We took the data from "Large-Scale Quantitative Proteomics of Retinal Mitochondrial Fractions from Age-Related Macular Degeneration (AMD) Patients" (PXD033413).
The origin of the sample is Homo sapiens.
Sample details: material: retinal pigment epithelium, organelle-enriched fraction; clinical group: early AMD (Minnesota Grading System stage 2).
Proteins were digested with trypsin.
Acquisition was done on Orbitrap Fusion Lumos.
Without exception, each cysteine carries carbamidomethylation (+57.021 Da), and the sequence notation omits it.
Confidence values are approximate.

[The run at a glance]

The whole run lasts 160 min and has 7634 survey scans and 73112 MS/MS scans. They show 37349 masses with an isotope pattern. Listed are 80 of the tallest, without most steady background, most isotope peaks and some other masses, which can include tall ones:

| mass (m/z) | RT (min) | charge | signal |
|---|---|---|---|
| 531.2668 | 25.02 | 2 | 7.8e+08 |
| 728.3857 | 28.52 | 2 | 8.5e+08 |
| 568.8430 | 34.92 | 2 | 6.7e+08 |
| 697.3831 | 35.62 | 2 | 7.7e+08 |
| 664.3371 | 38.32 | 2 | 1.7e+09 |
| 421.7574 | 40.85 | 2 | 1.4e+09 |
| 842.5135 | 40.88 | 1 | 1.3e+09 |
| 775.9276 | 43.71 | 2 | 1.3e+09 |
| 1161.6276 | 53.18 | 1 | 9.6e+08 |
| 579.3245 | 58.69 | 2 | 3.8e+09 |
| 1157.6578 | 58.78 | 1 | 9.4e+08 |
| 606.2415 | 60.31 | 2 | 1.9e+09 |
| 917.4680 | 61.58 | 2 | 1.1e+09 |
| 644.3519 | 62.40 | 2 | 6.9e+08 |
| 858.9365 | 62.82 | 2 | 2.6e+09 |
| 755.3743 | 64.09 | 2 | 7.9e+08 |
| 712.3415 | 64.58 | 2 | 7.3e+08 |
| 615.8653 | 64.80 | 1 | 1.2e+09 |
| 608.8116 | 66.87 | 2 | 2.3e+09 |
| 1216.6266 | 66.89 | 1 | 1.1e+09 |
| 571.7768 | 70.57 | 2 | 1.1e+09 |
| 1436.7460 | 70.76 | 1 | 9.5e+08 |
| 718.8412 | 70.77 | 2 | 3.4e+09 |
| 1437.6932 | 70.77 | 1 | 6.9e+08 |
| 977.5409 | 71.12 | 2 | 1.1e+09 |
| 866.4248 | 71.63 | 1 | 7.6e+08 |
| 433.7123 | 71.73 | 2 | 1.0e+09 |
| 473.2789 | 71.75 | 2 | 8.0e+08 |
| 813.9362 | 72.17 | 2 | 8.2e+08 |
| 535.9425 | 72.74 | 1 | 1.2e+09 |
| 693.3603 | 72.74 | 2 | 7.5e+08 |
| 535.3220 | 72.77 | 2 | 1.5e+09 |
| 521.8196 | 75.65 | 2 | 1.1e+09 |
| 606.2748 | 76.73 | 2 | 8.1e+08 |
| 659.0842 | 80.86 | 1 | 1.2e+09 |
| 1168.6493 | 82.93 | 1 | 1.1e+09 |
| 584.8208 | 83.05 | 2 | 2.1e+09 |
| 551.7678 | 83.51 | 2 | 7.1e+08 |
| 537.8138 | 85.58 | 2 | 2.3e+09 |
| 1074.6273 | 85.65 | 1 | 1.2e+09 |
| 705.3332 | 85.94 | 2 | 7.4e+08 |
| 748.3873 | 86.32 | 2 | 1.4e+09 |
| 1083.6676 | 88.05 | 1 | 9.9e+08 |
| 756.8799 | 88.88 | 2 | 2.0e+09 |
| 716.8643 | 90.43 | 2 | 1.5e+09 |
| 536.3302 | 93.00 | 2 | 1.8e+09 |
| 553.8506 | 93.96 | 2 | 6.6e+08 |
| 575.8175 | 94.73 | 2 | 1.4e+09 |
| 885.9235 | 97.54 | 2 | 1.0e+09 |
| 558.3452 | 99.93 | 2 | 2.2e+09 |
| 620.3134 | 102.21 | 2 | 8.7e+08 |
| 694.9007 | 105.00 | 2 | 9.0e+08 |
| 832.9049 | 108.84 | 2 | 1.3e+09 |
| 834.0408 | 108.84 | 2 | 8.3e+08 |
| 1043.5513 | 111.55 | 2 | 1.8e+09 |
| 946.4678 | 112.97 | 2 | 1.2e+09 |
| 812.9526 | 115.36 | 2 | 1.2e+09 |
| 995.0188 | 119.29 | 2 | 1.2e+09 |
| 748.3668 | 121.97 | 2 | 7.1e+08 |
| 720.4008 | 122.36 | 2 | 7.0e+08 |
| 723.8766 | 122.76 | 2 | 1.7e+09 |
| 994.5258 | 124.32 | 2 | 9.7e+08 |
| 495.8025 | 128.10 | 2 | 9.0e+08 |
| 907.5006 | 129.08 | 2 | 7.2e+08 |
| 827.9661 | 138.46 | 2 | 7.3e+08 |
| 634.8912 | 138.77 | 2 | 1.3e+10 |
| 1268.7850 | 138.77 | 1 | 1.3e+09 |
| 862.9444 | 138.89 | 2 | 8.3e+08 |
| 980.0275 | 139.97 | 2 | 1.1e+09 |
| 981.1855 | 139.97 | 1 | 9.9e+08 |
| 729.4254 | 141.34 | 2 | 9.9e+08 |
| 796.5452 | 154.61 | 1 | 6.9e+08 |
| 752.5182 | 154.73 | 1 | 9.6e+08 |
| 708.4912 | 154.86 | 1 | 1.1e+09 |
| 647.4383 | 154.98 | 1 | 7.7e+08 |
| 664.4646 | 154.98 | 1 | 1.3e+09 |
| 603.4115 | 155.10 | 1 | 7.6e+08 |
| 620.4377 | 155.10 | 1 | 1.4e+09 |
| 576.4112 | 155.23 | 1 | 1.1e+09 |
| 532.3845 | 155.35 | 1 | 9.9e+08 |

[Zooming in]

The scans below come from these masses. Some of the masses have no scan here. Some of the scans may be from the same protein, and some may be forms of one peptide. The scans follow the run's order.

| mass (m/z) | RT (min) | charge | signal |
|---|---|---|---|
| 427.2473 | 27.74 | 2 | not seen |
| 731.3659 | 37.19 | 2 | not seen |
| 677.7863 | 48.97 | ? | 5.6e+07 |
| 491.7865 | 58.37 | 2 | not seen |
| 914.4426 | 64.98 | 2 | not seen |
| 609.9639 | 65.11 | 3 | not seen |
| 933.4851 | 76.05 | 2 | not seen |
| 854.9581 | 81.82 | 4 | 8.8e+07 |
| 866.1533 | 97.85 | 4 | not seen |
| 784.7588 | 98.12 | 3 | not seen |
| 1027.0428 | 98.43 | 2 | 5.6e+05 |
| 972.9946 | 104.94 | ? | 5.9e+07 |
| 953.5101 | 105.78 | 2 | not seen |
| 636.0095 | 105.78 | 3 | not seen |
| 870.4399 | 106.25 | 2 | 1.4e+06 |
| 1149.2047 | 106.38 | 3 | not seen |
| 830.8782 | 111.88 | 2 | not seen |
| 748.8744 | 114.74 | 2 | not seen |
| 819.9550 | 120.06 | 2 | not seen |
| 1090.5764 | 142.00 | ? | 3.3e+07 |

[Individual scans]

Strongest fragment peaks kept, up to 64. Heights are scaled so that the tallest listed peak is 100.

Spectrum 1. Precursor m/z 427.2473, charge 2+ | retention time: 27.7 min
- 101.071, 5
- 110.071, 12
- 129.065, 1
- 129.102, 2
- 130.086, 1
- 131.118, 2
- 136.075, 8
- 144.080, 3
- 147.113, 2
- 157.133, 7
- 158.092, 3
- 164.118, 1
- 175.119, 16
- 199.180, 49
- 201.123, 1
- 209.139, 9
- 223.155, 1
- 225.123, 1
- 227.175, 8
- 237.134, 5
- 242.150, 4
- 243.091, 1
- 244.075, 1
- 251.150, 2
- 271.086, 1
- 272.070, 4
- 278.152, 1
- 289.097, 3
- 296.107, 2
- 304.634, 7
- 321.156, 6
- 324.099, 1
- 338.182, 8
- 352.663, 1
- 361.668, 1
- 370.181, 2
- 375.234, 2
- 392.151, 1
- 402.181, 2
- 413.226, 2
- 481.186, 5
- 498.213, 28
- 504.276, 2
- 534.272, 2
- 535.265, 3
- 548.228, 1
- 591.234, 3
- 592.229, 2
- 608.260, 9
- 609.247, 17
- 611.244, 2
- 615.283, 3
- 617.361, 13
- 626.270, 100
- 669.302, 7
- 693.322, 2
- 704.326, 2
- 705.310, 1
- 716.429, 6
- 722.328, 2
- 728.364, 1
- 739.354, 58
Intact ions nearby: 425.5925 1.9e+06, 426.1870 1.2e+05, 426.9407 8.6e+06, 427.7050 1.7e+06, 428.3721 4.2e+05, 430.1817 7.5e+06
Sequences that fit:
  HVLEISR, 0.90
From: Lipopolysaccharide-responsive and beige-like anchor protein (LRBA, P50851)
Peaks accounted for: [(175.12, "y1"), (617.36, "y5"), (110.07, "H immonium"), (209.14, "a2"), (716.43, "y6"), (237.13, "b2"), (158.09, "y1-17"), (375.23, "y3"), (504.28, "y4")]

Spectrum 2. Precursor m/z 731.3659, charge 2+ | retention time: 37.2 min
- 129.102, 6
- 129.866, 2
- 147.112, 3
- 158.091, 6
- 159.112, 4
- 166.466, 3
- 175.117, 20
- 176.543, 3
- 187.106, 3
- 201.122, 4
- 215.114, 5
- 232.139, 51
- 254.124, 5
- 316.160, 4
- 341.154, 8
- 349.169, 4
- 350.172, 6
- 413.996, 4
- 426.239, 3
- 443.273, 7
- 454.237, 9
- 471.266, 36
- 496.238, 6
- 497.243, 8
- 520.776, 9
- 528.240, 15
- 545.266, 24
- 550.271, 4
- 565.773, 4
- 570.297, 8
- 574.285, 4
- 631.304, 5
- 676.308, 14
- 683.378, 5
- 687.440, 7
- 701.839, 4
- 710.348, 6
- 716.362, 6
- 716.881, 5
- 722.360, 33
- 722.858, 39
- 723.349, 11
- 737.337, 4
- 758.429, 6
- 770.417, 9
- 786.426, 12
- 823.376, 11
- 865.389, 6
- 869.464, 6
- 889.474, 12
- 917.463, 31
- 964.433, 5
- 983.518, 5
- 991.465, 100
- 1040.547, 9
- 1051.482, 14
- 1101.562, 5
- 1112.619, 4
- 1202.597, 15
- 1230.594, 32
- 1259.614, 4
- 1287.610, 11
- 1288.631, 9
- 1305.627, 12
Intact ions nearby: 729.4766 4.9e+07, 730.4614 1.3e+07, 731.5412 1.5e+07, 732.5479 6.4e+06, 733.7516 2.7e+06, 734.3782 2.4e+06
Sequences that fit:
  LSNRPAFMPSEGR, 0.99
From: Alpha-actinin-1 (ACTN1, P12814)
Peaks accounted for: [(991.47, "y9"), (232.14, "y2"), (722.86, "precursor-17^2"), (471.27, "b4"), (722.36, "precursor-18^2"), (1230.59, "b11"), (917.46, "b8"), (545.27, "y5"), (175.12, "y1"), (528.24, "y5-17"), (1202.60, "a11"), (676.31, "y6"), (889.47, "a8"), (786.43, "b7"), (823.38, "y7"), (1287.61, "b12"), (454.24, "b4-17"), (443.27, "a4"), (158.09, "y1-17"), (496.24, "y9^2"), (758.43, "a7"), (1101.56, "b10"), (631.30, "y11^2"), (215.11, "y2-17"), (574.29, "y10^2"), (565.77, "y10-17^2"), (1259.61, "a12"), (201.12, "b2")]

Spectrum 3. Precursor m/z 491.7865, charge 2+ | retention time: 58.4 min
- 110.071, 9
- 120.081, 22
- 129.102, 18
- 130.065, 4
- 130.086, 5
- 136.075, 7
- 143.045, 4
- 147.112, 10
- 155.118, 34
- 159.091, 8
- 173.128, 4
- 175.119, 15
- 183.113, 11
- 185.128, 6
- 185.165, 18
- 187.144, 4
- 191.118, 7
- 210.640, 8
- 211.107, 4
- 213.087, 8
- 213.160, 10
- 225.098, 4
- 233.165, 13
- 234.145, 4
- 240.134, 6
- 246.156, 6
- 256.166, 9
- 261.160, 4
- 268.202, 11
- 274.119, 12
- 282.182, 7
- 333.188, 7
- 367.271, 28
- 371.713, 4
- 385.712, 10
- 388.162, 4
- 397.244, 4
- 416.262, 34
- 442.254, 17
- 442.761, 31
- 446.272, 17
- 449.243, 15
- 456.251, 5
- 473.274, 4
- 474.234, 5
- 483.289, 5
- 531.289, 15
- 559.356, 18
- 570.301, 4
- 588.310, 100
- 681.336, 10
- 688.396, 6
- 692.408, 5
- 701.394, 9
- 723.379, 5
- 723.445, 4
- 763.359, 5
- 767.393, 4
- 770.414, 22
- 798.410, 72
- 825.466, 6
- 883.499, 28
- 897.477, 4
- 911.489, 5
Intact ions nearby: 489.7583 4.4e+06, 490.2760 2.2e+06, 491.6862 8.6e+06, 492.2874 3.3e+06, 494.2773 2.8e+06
Sequences that fit:
  VLS[Dehydrated]IGDGIAR, 0.90
From: ATP synthase F(1) complex subunit alpha, mitochondrial (ATP5F1A, P25705)
Peaks accounted for: [(588.31, "y6"), (416.26, "y4"), (883.50, "y9"), (770.41, "y8"), (185.17, "a2"), (442.25, "y9^2"), (531.29, "y5"), (175.12, "y1"), (213.16, "b2"), (385.71, "y8^2"), (701.39, "y7"), (282.18, "b3"), (240.13, "internal-S[Dehydrated]IG"), (246.16, "y2"), (570.30, "y6-18")]

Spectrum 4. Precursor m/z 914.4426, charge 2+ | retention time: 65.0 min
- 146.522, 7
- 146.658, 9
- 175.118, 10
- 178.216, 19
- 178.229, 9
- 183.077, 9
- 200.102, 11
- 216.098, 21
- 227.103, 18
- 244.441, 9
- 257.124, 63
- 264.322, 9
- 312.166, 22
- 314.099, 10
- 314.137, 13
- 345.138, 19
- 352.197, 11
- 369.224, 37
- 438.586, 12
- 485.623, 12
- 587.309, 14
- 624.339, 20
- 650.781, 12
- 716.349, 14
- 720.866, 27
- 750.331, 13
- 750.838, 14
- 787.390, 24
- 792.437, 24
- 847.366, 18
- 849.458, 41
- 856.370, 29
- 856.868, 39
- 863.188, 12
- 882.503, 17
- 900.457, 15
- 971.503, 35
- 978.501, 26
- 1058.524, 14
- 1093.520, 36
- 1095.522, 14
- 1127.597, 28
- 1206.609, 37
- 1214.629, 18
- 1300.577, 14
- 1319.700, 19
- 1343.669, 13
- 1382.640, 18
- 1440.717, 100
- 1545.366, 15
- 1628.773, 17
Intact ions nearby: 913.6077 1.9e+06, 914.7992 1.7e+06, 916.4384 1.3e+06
Sequences that fit:
  AQGMPESGVALAEGFHAR, 0.99
From: Mitofusin-1 (MFN1, Q8IWA4)
Peaks accounted for: [(1440.72, "y14"), (257.12, "b3"), (971.50, "y9"), (1127.60, "y11"), (720.87, "y14^2"), (787.39, "y7"), (1214.63, "y12"), (1628.77, "y16"), (900.46, "y8"), (587.31, "y5"), (1095.52, "b12-17"), (716.35, "y6"), (1343.67, "y13"), (200.10, "b2"), (175.12, "y1"), (183.08, "b2-17")]
Another precursor seems to contribute: SQEYLLDEGPAPGTPPR (2+, m/z 913.95): b2 216.10, b3 345.14, y3 369.22, y8 792.44, y9 849.46, y10 978.50, y11 1093.52, y12 1206.61, y13 1319.70

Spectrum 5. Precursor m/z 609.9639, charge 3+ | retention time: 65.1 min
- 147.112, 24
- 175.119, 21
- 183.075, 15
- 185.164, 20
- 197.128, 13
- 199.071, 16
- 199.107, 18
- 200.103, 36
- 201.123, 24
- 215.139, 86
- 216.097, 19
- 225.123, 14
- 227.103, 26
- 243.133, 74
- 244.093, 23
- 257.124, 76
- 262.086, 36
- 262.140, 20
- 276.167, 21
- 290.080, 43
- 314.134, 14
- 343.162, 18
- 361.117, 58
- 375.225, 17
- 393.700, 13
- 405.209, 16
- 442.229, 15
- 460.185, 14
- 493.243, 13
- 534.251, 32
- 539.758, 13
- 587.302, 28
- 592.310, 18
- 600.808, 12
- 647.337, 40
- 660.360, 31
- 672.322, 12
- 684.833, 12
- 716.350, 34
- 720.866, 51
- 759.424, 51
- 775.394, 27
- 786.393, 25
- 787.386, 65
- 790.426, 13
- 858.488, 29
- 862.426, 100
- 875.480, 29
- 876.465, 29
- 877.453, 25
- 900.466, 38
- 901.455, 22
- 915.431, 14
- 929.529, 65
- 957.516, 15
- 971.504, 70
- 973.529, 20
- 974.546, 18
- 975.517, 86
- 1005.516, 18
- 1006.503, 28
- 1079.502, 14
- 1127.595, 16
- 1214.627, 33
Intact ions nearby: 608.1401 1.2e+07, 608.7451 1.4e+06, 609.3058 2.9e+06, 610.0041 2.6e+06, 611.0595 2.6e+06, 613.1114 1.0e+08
Same neutral mass as scan 4, in a different charge state and at about the same time. Shared peaks include that scan's y5, y6, y7, y8, y9, y11, y12 and y14^2.
Sequences that fit:
  AQGMPESGVALAEGFHAR, 0.99
From: Mitofusin-1 (MFN1, Q8IWA4)
Peaks accounted for: [(257.12, "b3"), (971.50, "y9"), (787.39, "y7"), (720.87, "y14^2"), (900.47, "y8"), (200.10, "b2"), (716.35, "y6"), (1214.63, "y12"), (587.30, "y5"), (786.39, "y15^2"), (175.12, "y1"), (1127.60, "y11"), (183.08, "b2-17"), (442.23, "y8-17^2"), (314.13, "internal-PES")]
Another precursor seems to contribute: CEAVVADVLDK (2+, m/z 609.80): y1 147.11, y2 262.14, b2 290.08, b3 361.12, y3 375.23, b4 460.19, y6 660.36, y7 759.42, y8 858.49, y9 929.53

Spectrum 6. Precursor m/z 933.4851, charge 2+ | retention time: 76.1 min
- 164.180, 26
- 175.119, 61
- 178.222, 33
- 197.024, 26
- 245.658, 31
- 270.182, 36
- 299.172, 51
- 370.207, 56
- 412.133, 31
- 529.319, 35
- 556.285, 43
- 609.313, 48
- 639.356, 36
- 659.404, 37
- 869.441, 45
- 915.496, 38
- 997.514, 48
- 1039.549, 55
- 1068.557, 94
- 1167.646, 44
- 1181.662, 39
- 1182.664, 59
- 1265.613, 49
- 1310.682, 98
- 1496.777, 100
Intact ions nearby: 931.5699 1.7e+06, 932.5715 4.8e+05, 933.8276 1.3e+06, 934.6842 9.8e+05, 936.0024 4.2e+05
Sequences that fit:
  VAQAWELAQFIHHTSK, 0.99
From: Sphingomyelin phosphodiesterase 2 (SMPD2, O60906)
Peaks accounted for: [(1496.78, "y12"), (1310.68, "y11"), (1068.56, "y9"), (370.21, "b4"), (299.17, "b3"), (997.51, "b9"), (609.31, "y5"), (869.44, "b8"), (556.29, "b5"), (1181.66, "y10")]

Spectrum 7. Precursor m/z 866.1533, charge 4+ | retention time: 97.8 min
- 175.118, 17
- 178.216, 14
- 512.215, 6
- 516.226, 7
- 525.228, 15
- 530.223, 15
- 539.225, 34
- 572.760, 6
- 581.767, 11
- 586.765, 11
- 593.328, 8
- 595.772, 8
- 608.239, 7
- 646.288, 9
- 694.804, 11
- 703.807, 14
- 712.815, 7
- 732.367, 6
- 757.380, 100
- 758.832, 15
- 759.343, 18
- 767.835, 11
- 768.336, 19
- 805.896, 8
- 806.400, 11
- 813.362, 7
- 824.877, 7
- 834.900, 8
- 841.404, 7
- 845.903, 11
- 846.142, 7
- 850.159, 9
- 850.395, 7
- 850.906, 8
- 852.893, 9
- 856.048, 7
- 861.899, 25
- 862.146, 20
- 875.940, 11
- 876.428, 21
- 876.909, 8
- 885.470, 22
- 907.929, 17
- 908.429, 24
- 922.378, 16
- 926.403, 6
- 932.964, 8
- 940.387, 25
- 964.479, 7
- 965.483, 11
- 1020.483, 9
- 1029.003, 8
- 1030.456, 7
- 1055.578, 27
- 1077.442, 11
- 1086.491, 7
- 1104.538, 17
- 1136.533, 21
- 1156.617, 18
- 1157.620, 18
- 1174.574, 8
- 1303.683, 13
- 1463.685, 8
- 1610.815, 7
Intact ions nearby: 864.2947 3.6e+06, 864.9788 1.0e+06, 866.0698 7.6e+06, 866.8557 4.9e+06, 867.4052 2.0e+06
Sequences that fit:
  EGSTHNWQHITDQIGM[Oxidation]FCFTGLKPEQVER, 0.99
From: Aspartate aminotransferase, mitochondrial (GOT2, P00505)
Peaks accounted for: [(757.38, "y6"), (539.23, "b9^2"), (1055.58, "y9"), (940.39, "b8"), (861.90, "precursor-17^4"), (908.43, "y15^2 isotope"), (885.47, "y7"), (1136.53, "y19^2"), (862.15, "precursor-17^4 isotope"), (768.34, "b13^2 isotope"), (1157.62, "y10 isotope"), (1156.62, "y10"), (907.93, "y15^2"), (175.12, "y1"), (1104.54, "y19-64^2"), (922.38, "b8-18"), (530.22, "b9-18^2"), (758.83, "b13-18^2"), (703.81, "b12^2"), (1303.68, "y11"), (767.84, "b13^2"), (694.80, "b12-18^2"), (1077.44, "b9"), (806.40, "y13^2 isotope"), (586.77, "b10-18^2"), (646.29, "b11^2"), (1020.48, "b26^3"), (852.89, "b15^2"), (805.90, "y13^2"), (595.77, "b10^2"), (964.48, "y16^2"), (1610.82, "y13"), (841.40, "y21^3"), (608.24, "b6-18"), (926.40, "b16^2"), (512.22, "b5"), (732.37, "y12^2")]

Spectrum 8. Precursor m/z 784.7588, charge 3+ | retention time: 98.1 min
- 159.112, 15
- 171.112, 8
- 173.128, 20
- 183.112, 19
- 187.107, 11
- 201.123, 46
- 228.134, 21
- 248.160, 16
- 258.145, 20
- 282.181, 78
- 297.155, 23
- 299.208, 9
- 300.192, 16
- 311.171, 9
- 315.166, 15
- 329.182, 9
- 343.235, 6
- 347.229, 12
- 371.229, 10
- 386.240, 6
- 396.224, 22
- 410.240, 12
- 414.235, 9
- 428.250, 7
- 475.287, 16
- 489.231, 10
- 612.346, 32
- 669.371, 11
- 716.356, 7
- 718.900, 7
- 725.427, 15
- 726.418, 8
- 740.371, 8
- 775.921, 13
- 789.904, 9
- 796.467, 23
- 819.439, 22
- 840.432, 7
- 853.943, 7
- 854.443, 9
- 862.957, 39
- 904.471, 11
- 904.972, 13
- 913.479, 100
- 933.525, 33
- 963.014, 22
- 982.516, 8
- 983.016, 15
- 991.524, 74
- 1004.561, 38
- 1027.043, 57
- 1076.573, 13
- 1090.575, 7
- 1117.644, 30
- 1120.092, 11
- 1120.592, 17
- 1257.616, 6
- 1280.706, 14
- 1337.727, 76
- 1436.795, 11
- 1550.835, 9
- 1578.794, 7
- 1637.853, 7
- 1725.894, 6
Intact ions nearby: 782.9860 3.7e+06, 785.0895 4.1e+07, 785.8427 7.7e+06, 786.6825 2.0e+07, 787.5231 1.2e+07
Sequences that fit:
  ISVAGVTSSNVGYLAHAIHQVTK, 0.99
From: Aspartate aminotransferase, mitochondrial (GOT2, P00505)
Peaks accounted for: [(913.48, "y17^2"), (282.18, "b3-18"), (1337.73, "y12"), (991.52, "y19^2"), (1027.04, "y20^2"), (201.12, "b2"), (862.96, "y16^2"), (1004.56, "y9"), (933.53, "y8"), (612.35, "y5"), (1117.64, "y10"), (796.47, "y7"), (963.01, "y18^2"), (819.44, "y15^2"), (228.13, "internal-QV"), (173.13, "a2"), (258.15, "internal-SVA"), (183.11, "b2-18"), (1120.59, "y22^2 isotope"), (475.29, "y4"), (300.19, "b3"), (248.16, "y2"), (159.11, "internal-SV-28"), (315.17, "internal-SVAG"), (983.02, "y19-17^2"), (725.43, "y6"), (1280.71, "y11"), (904.97, "y17-17^2"), (1076.57, "y21^2"), (775.92, "y14^2"), (347.23, "y3"), (410.24, "b5-18"), (187.11, "internal-SV"), (1120.09, "y22^2"), (1436.80, "y13"), (669.37, "y12^2"), (904.47, "y17-18^2"), (371.23, "b4"), (311.17, "internal-QVT-18"), (329.18, "internal-QVT"), (1550.84, "y14"), (854.44, "y16-17^2"), (171.11, "internal-VA"), (982.52, "y19-18^2"), (853.94, "y16-18^2"), (428.25, "b5"), (718.90, "y13^2"), (343.24, "a4")]

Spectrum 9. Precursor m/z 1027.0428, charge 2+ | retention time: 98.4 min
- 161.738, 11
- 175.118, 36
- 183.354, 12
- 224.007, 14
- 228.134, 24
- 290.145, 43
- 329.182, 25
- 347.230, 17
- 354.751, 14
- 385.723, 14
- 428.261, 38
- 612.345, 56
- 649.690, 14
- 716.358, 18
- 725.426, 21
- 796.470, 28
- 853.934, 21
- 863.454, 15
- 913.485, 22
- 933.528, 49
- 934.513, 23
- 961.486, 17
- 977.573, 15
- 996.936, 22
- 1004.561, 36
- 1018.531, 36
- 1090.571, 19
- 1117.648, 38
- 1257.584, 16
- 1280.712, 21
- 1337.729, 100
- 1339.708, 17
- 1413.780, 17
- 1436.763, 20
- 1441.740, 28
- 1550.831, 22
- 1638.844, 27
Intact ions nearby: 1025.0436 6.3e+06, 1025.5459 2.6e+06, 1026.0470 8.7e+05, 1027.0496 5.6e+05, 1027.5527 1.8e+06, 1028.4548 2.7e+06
Relative to scan 8, the neutral mass is about 299.18 Da lighter. The peaks in common include that scan's y7, y8, y9, y10, y11, y12, y14 and y17^2.
Sequences that fit:
  AGVTSSNVGYLAHAIHQVTK, 0.99
From: Aspartate aminotransferase, mitochondrial (GOT2, P00505)
Peaks accounted for: [(1337.73, "y12"), (612.35, "y5"), (933.53, "y8"), (1117.65, "y10"), (1004.56, "y9"), (1018.53, "precursor-17^2"), (1441.74, "b15"), (796.47, "y7"), (329.18, "b4"), (228.13, "b3"), (913.49, "y17^2"), (1550.83, "y14"), (1280.71, "y11"), (725.43, "y6"), (853.93, "b17^2"), (716.36, "b8"), (347.23, "y3")]

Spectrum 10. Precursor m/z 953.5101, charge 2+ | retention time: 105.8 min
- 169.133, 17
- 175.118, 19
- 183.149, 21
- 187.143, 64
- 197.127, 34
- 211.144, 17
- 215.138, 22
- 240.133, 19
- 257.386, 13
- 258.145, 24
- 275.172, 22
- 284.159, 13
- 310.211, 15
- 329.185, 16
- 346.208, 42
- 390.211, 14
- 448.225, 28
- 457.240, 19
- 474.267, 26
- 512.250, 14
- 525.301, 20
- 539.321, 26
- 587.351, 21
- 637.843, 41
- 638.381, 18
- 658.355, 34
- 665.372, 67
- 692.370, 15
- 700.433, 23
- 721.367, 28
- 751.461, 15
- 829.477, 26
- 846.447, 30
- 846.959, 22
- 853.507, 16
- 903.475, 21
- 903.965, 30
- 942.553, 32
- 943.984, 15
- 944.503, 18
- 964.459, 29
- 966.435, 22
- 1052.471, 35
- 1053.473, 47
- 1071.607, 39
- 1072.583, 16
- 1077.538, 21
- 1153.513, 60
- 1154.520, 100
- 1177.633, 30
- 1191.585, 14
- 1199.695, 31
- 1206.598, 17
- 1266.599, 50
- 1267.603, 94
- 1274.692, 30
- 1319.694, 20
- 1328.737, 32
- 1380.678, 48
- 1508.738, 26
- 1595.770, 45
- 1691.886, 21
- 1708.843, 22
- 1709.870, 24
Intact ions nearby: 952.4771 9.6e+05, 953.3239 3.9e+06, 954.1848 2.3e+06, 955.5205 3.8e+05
Sequences that fit:
  TISEFEKEIELLQAQK, 0.99
From: Unconventional myosin-Vc (MYO5C, Q9NQX4)
Peaks accounted for: [(187.14, "a2"), (346.21, "y3"), (1071.61, "y9"), (197.13, "b2-18"), (1328.74, "y11"), (942.55, "y8"), (1199.70, "y10"), (846.45, "y14^2"), (964.46, "b8"), (829.48, "y7"), (474.27, "y4"), (258.15, "y2-17"), (700.43, "y6"), (215.14, "b2"), (275.17, "y2"), (1077.54, "b9"), (1691.89, "y14"), (587.35, "y5"), (1319.69, "b11"), (457.24, "y4-17"), (944.50, "precursor-18^2"), (1206.60, "b10"), (329.19, "y3-17"), (284.16, "b3-18")]
Another precursor seems to contribute: VPLSQLLTSEDMTVSQR (2+, m/z 952.49): y1 175.12, b3 310.21, y3 390.21, b5 525.30, y6 721.37, y9 1052.47, y10 1153.51, y11 1266.60

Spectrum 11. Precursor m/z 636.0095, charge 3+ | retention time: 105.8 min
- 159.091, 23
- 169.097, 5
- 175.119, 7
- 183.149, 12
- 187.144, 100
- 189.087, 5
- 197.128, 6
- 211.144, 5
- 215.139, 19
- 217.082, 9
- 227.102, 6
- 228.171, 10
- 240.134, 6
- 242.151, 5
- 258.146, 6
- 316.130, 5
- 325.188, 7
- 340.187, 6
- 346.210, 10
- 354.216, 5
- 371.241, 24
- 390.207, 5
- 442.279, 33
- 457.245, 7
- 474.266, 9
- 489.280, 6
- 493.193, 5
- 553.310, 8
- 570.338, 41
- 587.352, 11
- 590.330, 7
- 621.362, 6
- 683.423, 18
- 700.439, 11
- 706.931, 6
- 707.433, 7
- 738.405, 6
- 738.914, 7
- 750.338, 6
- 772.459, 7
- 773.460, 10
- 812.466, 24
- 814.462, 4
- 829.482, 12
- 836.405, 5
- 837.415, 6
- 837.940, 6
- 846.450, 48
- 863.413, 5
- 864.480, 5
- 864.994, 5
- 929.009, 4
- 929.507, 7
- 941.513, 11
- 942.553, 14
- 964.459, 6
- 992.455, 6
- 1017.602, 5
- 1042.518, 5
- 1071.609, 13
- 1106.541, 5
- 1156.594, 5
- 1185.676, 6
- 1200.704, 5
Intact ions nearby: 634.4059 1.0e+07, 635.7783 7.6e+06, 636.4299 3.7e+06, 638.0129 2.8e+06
Same neutral mass as scan 10, at another charge and at about the same time. Recurring here: scan 10's y3, y4, y5, y6, y7, y8, y9 and y14^2.
Sequences that fit:
  TISEFEKEIELLQAQK, 0.99
From: Unconventional myosin-Vc (MYO5C, Q9NQX4)
Peaks accounted for: [(187.14, "a2"), (846.45, "y14^2"), (812.47, "y7-17"), (215.14, "b2"), (942.55, "y8"), (1071.61, "y9"), (829.48, "y7"), (700.44, "y6"), (587.35, "y5"), (346.21, "y3"), (217.08, "internal-SE"), (474.27, "y4"), (457.25, "y4-17"), (258.15, "y2-17"), (837.94, "y14-17^2"), (738.41, "y12^2"), (197.13, "b2-18"), (964.46, "b8"), (242.15, "internal-LQ"), (189.09, "internal-SE-28"), (493.19, "internal-SEFE")]

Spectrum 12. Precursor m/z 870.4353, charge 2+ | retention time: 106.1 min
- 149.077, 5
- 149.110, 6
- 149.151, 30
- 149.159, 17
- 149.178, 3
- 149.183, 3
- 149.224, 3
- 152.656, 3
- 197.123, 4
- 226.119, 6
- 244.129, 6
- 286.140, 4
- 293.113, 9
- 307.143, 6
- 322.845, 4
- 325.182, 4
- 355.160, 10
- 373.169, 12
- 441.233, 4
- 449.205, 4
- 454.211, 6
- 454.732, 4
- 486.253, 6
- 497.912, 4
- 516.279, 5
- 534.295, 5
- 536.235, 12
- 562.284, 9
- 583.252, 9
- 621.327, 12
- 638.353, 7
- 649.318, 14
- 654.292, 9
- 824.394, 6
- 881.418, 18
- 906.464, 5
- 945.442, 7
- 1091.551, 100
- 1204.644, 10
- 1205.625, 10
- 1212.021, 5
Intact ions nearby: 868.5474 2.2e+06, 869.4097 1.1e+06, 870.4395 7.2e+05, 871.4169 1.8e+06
Sequences that fit:
  DKEYLPIGGLAEFCK, 0.99
From: Aspartate aminotransferase, mitochondrial (GOT2, P00505)
Peaks accounted for: [(1091.55, "y10"), (881.42, "y8"), (649.32, "b5"), (536.24, "b4"), (373.17, "b3"), (621.33, "a5"), (1204.64, "y11"), (355.16, "b3-18"), (654.29, "y5"), (583.25, "y4"), (293.11, "internal-EY"), (226.12, "b2-18"), (454.21, "y3"), (824.39, "y7"), (307.14, "y2"), (244.13, "b2"), (534.30, "internal-KEYL")]

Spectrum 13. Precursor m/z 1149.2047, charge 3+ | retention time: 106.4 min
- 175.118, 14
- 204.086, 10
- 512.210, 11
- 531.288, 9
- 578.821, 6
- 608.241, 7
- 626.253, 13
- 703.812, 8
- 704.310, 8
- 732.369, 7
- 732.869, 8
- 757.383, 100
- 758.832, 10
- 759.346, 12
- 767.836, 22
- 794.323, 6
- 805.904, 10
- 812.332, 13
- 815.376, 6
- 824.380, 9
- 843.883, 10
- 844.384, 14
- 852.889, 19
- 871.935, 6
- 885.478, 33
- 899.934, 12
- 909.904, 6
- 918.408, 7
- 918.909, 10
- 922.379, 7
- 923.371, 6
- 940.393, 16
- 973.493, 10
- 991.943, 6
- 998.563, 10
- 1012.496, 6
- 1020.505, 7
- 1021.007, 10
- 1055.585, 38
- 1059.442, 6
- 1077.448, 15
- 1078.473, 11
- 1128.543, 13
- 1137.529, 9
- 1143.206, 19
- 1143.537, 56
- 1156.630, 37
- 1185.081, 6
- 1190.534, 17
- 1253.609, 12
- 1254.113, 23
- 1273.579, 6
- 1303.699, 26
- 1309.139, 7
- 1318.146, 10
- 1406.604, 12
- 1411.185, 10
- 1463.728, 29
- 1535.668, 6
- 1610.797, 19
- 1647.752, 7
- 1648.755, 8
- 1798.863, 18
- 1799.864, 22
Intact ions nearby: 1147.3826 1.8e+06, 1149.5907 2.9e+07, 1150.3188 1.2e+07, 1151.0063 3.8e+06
Against scan 7, this peptide measures about 15.99 Da lighter. The peaks in common include scan 7's y6, y7, y9, y10, y11, y12^2, y13 and y13^2. Moved by the same mass, divided by the ion's charge: scan 7's b16^2 to 918.41, y15^2 to 899.93, y19^2 to 1128.54.
Sequences that fit:
  EGSTHNWQHITDQIGMFCFTGLKPEQVER, 0.99
From: Aspartate aminotransferase, mitochondrial (GOT2, P00505)
Peaks accounted for: [(757.38, "y6"), (1143.54, "precursor-17^3"), (1055.59, "y9"), (1156.63, "y10"), (885.48, "y7"), (1463.73, "y12"), (1303.70, "y11"), (1254.11, "y21^2 isotope"), (767.84, "b13^2"), (1799.86, "y15 isotope"), (1143.21, "precursor-18^3"), (1610.80, "y13"), (852.89, "b15^2"), (1798.86, "y15"), (1190.53, "b10"), (940.39, "b8"), (1077.45, "b9"), (844.38, "b15-17^2"), (175.12, "y1"), (626.25, "b6"), (1128.54, "y19^2"), (812.33, "b7"), (1406.60, "b12"), (1253.61, "y21^2"), (899.93, "y15^2"), (512.21, "b5"), (998.56, "y8"), (918.91, "b16^2 isotope"), (843.88, "b15-18^2"), (758.83, "b13-18^2"), (1021.01, "y17^2 isotope"), (805.90, "y13^2"), (531.29, "y4"), (824.38, "b14^2"), (1648.76, "b14 isotope"), (732.87, "y12^2 isotope"), (704.31, "b12^2 isotope"), (703.81, "b12^2"), (918.41, "b16^2"), (732.37, "y12^2"), (922.38, "b8-18"), (608.24, "b6-18"), (1309.14, "y22-17^2"), (1020.51, "y17^2"), (1647.75, "b14"), (1059.44, "b9-18"), (991.94, "b17^2"), (815.38, "b14-18^2"), (578.82, "y10^2"), (923.37, "b8-17"), (1185.08, "y20^2"), (909.90, "b16-17^2"), (794.32, "b7-18"), (1273.58, "b11-18")]

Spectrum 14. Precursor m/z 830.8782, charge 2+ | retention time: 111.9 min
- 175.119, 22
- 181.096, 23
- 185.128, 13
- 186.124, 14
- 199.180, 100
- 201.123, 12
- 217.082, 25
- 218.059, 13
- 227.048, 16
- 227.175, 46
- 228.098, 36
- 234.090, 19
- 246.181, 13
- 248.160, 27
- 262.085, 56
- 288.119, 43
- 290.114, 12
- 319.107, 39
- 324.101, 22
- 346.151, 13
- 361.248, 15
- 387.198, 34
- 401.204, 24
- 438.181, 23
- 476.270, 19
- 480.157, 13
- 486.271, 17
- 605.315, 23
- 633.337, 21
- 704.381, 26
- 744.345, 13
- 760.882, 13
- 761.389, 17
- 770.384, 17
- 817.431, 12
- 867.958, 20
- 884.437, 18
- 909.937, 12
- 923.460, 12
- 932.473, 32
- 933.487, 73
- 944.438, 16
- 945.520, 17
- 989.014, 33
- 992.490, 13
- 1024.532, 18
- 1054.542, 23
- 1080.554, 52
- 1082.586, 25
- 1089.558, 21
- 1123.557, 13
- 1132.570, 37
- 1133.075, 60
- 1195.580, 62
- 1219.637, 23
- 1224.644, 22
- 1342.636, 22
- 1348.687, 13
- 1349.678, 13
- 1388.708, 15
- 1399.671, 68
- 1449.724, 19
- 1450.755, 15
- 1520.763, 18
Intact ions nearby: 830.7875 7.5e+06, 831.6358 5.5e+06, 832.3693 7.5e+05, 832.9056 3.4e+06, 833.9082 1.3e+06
Sequences that fit: no peptide assigned

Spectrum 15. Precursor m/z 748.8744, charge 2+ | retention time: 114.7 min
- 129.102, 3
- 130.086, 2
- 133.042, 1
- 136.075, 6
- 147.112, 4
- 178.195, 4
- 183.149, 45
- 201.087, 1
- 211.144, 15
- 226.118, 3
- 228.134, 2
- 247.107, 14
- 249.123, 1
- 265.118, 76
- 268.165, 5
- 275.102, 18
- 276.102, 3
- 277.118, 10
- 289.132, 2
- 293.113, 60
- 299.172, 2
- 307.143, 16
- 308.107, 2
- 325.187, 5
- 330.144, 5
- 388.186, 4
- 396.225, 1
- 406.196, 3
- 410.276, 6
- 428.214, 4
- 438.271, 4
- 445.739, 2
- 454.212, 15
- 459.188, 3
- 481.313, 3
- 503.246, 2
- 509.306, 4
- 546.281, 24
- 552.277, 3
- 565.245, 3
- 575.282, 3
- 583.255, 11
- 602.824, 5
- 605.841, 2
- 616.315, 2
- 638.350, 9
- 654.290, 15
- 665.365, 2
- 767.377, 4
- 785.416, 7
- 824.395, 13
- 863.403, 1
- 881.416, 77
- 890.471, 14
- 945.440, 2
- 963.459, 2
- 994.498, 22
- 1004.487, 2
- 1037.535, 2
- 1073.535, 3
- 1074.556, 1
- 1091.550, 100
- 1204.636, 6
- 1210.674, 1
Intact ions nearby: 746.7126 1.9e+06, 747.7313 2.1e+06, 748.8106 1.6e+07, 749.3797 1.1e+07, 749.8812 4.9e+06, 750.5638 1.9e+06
Against scan 12, the neutral mass is about 243.12 Da lighter. Recurring here: scan 12's y2, y3, y4, y5, y7, y8, y10 and y11. Shifted by that mass: scan 12's b4 to 293.11 (b2 here), b5 to 406.20 (b3 here).
Sequences that fit:
  EYLPIGGLAEFCK, 0.99
From: Aspartate aminotransferase, mitochondrial (GOT2, P00505)
Peaks accounted for: [(1091.55, "y10"), (881.42, "y8"), (265.12, "a2"), (293.11, "b2"), (183.15, "internal-LP-28"), (546.28, "y10^2"), (994.50, "y9"), (275.10, "b2-18"), (307.14, "y2"), (454.21, "y3"), (654.29, "y5"), (211.14, "internal-LP"), (824.40, "y7"), (583.26, "y4"), (277.12, "internal-EF"), (1204.64, "y11"), (136.08, "Y immonium"), (325.19, "internal-PIGG"), (268.17, "internal-PIG"), (602.82, "y11^2"), (147.11, "y1"), (767.38, "y6"), (438.27, "internal-PIGGL"), (388.19, "b3-18"), (509.31, "internal-PIGGLA"), (406.20, "b3"), (129.10, "y1-18"), (1073.54, "y10-18"), (565.25, "y4-18"), (299.17, "internal-GGLA"), (289.13, "y2-18"), (503.25, "b4"), (308.11, "internal-FC"), (228.13, "internal-IGG"), (130.09, "y1-17"), (133.04, "C(cam) immonium"), (201.09, "internal-AE"), (249.12, "internal-EF-28"), (863.40, "y8-18")]

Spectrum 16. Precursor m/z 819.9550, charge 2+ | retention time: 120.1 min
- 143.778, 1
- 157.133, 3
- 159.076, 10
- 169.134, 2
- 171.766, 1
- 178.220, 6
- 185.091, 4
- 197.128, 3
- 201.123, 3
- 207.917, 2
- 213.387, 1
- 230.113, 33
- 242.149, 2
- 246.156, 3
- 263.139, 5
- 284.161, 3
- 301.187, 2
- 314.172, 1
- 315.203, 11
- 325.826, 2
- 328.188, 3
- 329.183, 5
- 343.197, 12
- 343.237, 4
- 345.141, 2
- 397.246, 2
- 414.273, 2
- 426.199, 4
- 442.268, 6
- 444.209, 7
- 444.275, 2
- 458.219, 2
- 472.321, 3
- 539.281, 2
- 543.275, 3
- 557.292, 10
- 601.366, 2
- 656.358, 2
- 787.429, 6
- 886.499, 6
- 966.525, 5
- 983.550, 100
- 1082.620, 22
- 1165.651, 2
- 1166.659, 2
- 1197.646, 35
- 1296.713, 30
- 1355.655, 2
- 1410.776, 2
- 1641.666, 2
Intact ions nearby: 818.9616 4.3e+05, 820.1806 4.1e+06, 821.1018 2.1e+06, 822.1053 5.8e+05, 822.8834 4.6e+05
Sequences that fit:
  TGAIVDVPVGEELLGR[Methyl], 0.85
From: ATP synthase F(1) complex subunit alpha, mitochondrial (ATP5F1A, P25705)
Peaks accounted for: [(983.55, "y9"), (1197.65, "y11"), (230.11, "b3"), (1296.71, "y12"), (1082.62, "y10"), (343.20, "b4"), (315.20, "a4"), (557.29, "b6"), (159.08, "b2"), (442.27, "b5"), (886.50, "y8"), (787.43, "y7"), (966.53, "y9-17"), (328.19, "internal-IVD"), (197.13, "internal-VP"), (246.16, "y2"), (472.32, "y4"), (601.37, "y5"), (242.15, "internal-GAI"), (539.28, "b6-18"), (656.36, "b7"), (169.13, "internal-VP-28"), (414.27, "a5"), (314.17, "internal-VDV")]

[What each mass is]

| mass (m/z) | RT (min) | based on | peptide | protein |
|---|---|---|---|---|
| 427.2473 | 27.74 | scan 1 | HVLEISR | LRBA |
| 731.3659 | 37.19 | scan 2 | LSNRPAFMPSEGR | ACTN1 |
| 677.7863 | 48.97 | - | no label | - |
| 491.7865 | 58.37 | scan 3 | VLS[Dehydrated]IGDGIAR | ATP5F1A |
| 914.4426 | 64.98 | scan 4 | AQGMPESGVALAEGFHAR | MFN1 |
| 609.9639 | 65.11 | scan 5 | AQGMPESGVALAEGFHAR | MFN1 |
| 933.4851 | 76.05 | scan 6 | VAQAWELAQFIHHTSK | SMPD2 |
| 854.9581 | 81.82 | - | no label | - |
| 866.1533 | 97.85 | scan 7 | EGSTHNWQHITDQIGM[Oxidation]FCFTGLKPEQVER | GOT2 |
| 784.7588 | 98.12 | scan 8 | ISVAGVTSSNVGYLAHAIHQVTK | GOT2 |
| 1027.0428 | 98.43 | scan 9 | AGVTSSNVGYLAHAIHQVTK | GOT2 |
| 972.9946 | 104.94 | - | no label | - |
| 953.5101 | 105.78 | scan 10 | TISEFEKEIELLQAQK | MYO5C |
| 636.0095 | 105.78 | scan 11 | TISEFEKEIELLQAQK | MYO5C |
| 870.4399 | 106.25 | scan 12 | DKEYLPIGGLAEFCK | GOT2 |
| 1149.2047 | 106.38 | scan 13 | EGSTHNWQHITDQIGMFCFTGLKPEQVER | GOT2 |
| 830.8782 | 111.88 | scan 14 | no label | - |
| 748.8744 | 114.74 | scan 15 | EYLPIGGLAEFCK | GOT2 |
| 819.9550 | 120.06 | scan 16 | TGAIVDVPVGEELLGR[Methyl] | ATP5F1A |
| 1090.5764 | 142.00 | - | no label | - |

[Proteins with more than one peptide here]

- Scans 3 and 16: 2 peptides of ATP synthase F(1) complex subunit alpha, mitochondrial (ATP5F1A, P25705). These scans cover residues 74-83 and 134-149 of its 553 residues.
- Scans 7, 8, 9, 12, 13 and 15: 5 peptides of Aspartate aminotransferase, mitochondrial (GOT2, P00505). These scans cover residues 93-107, 365-393 and 408-430 of its 430 residues.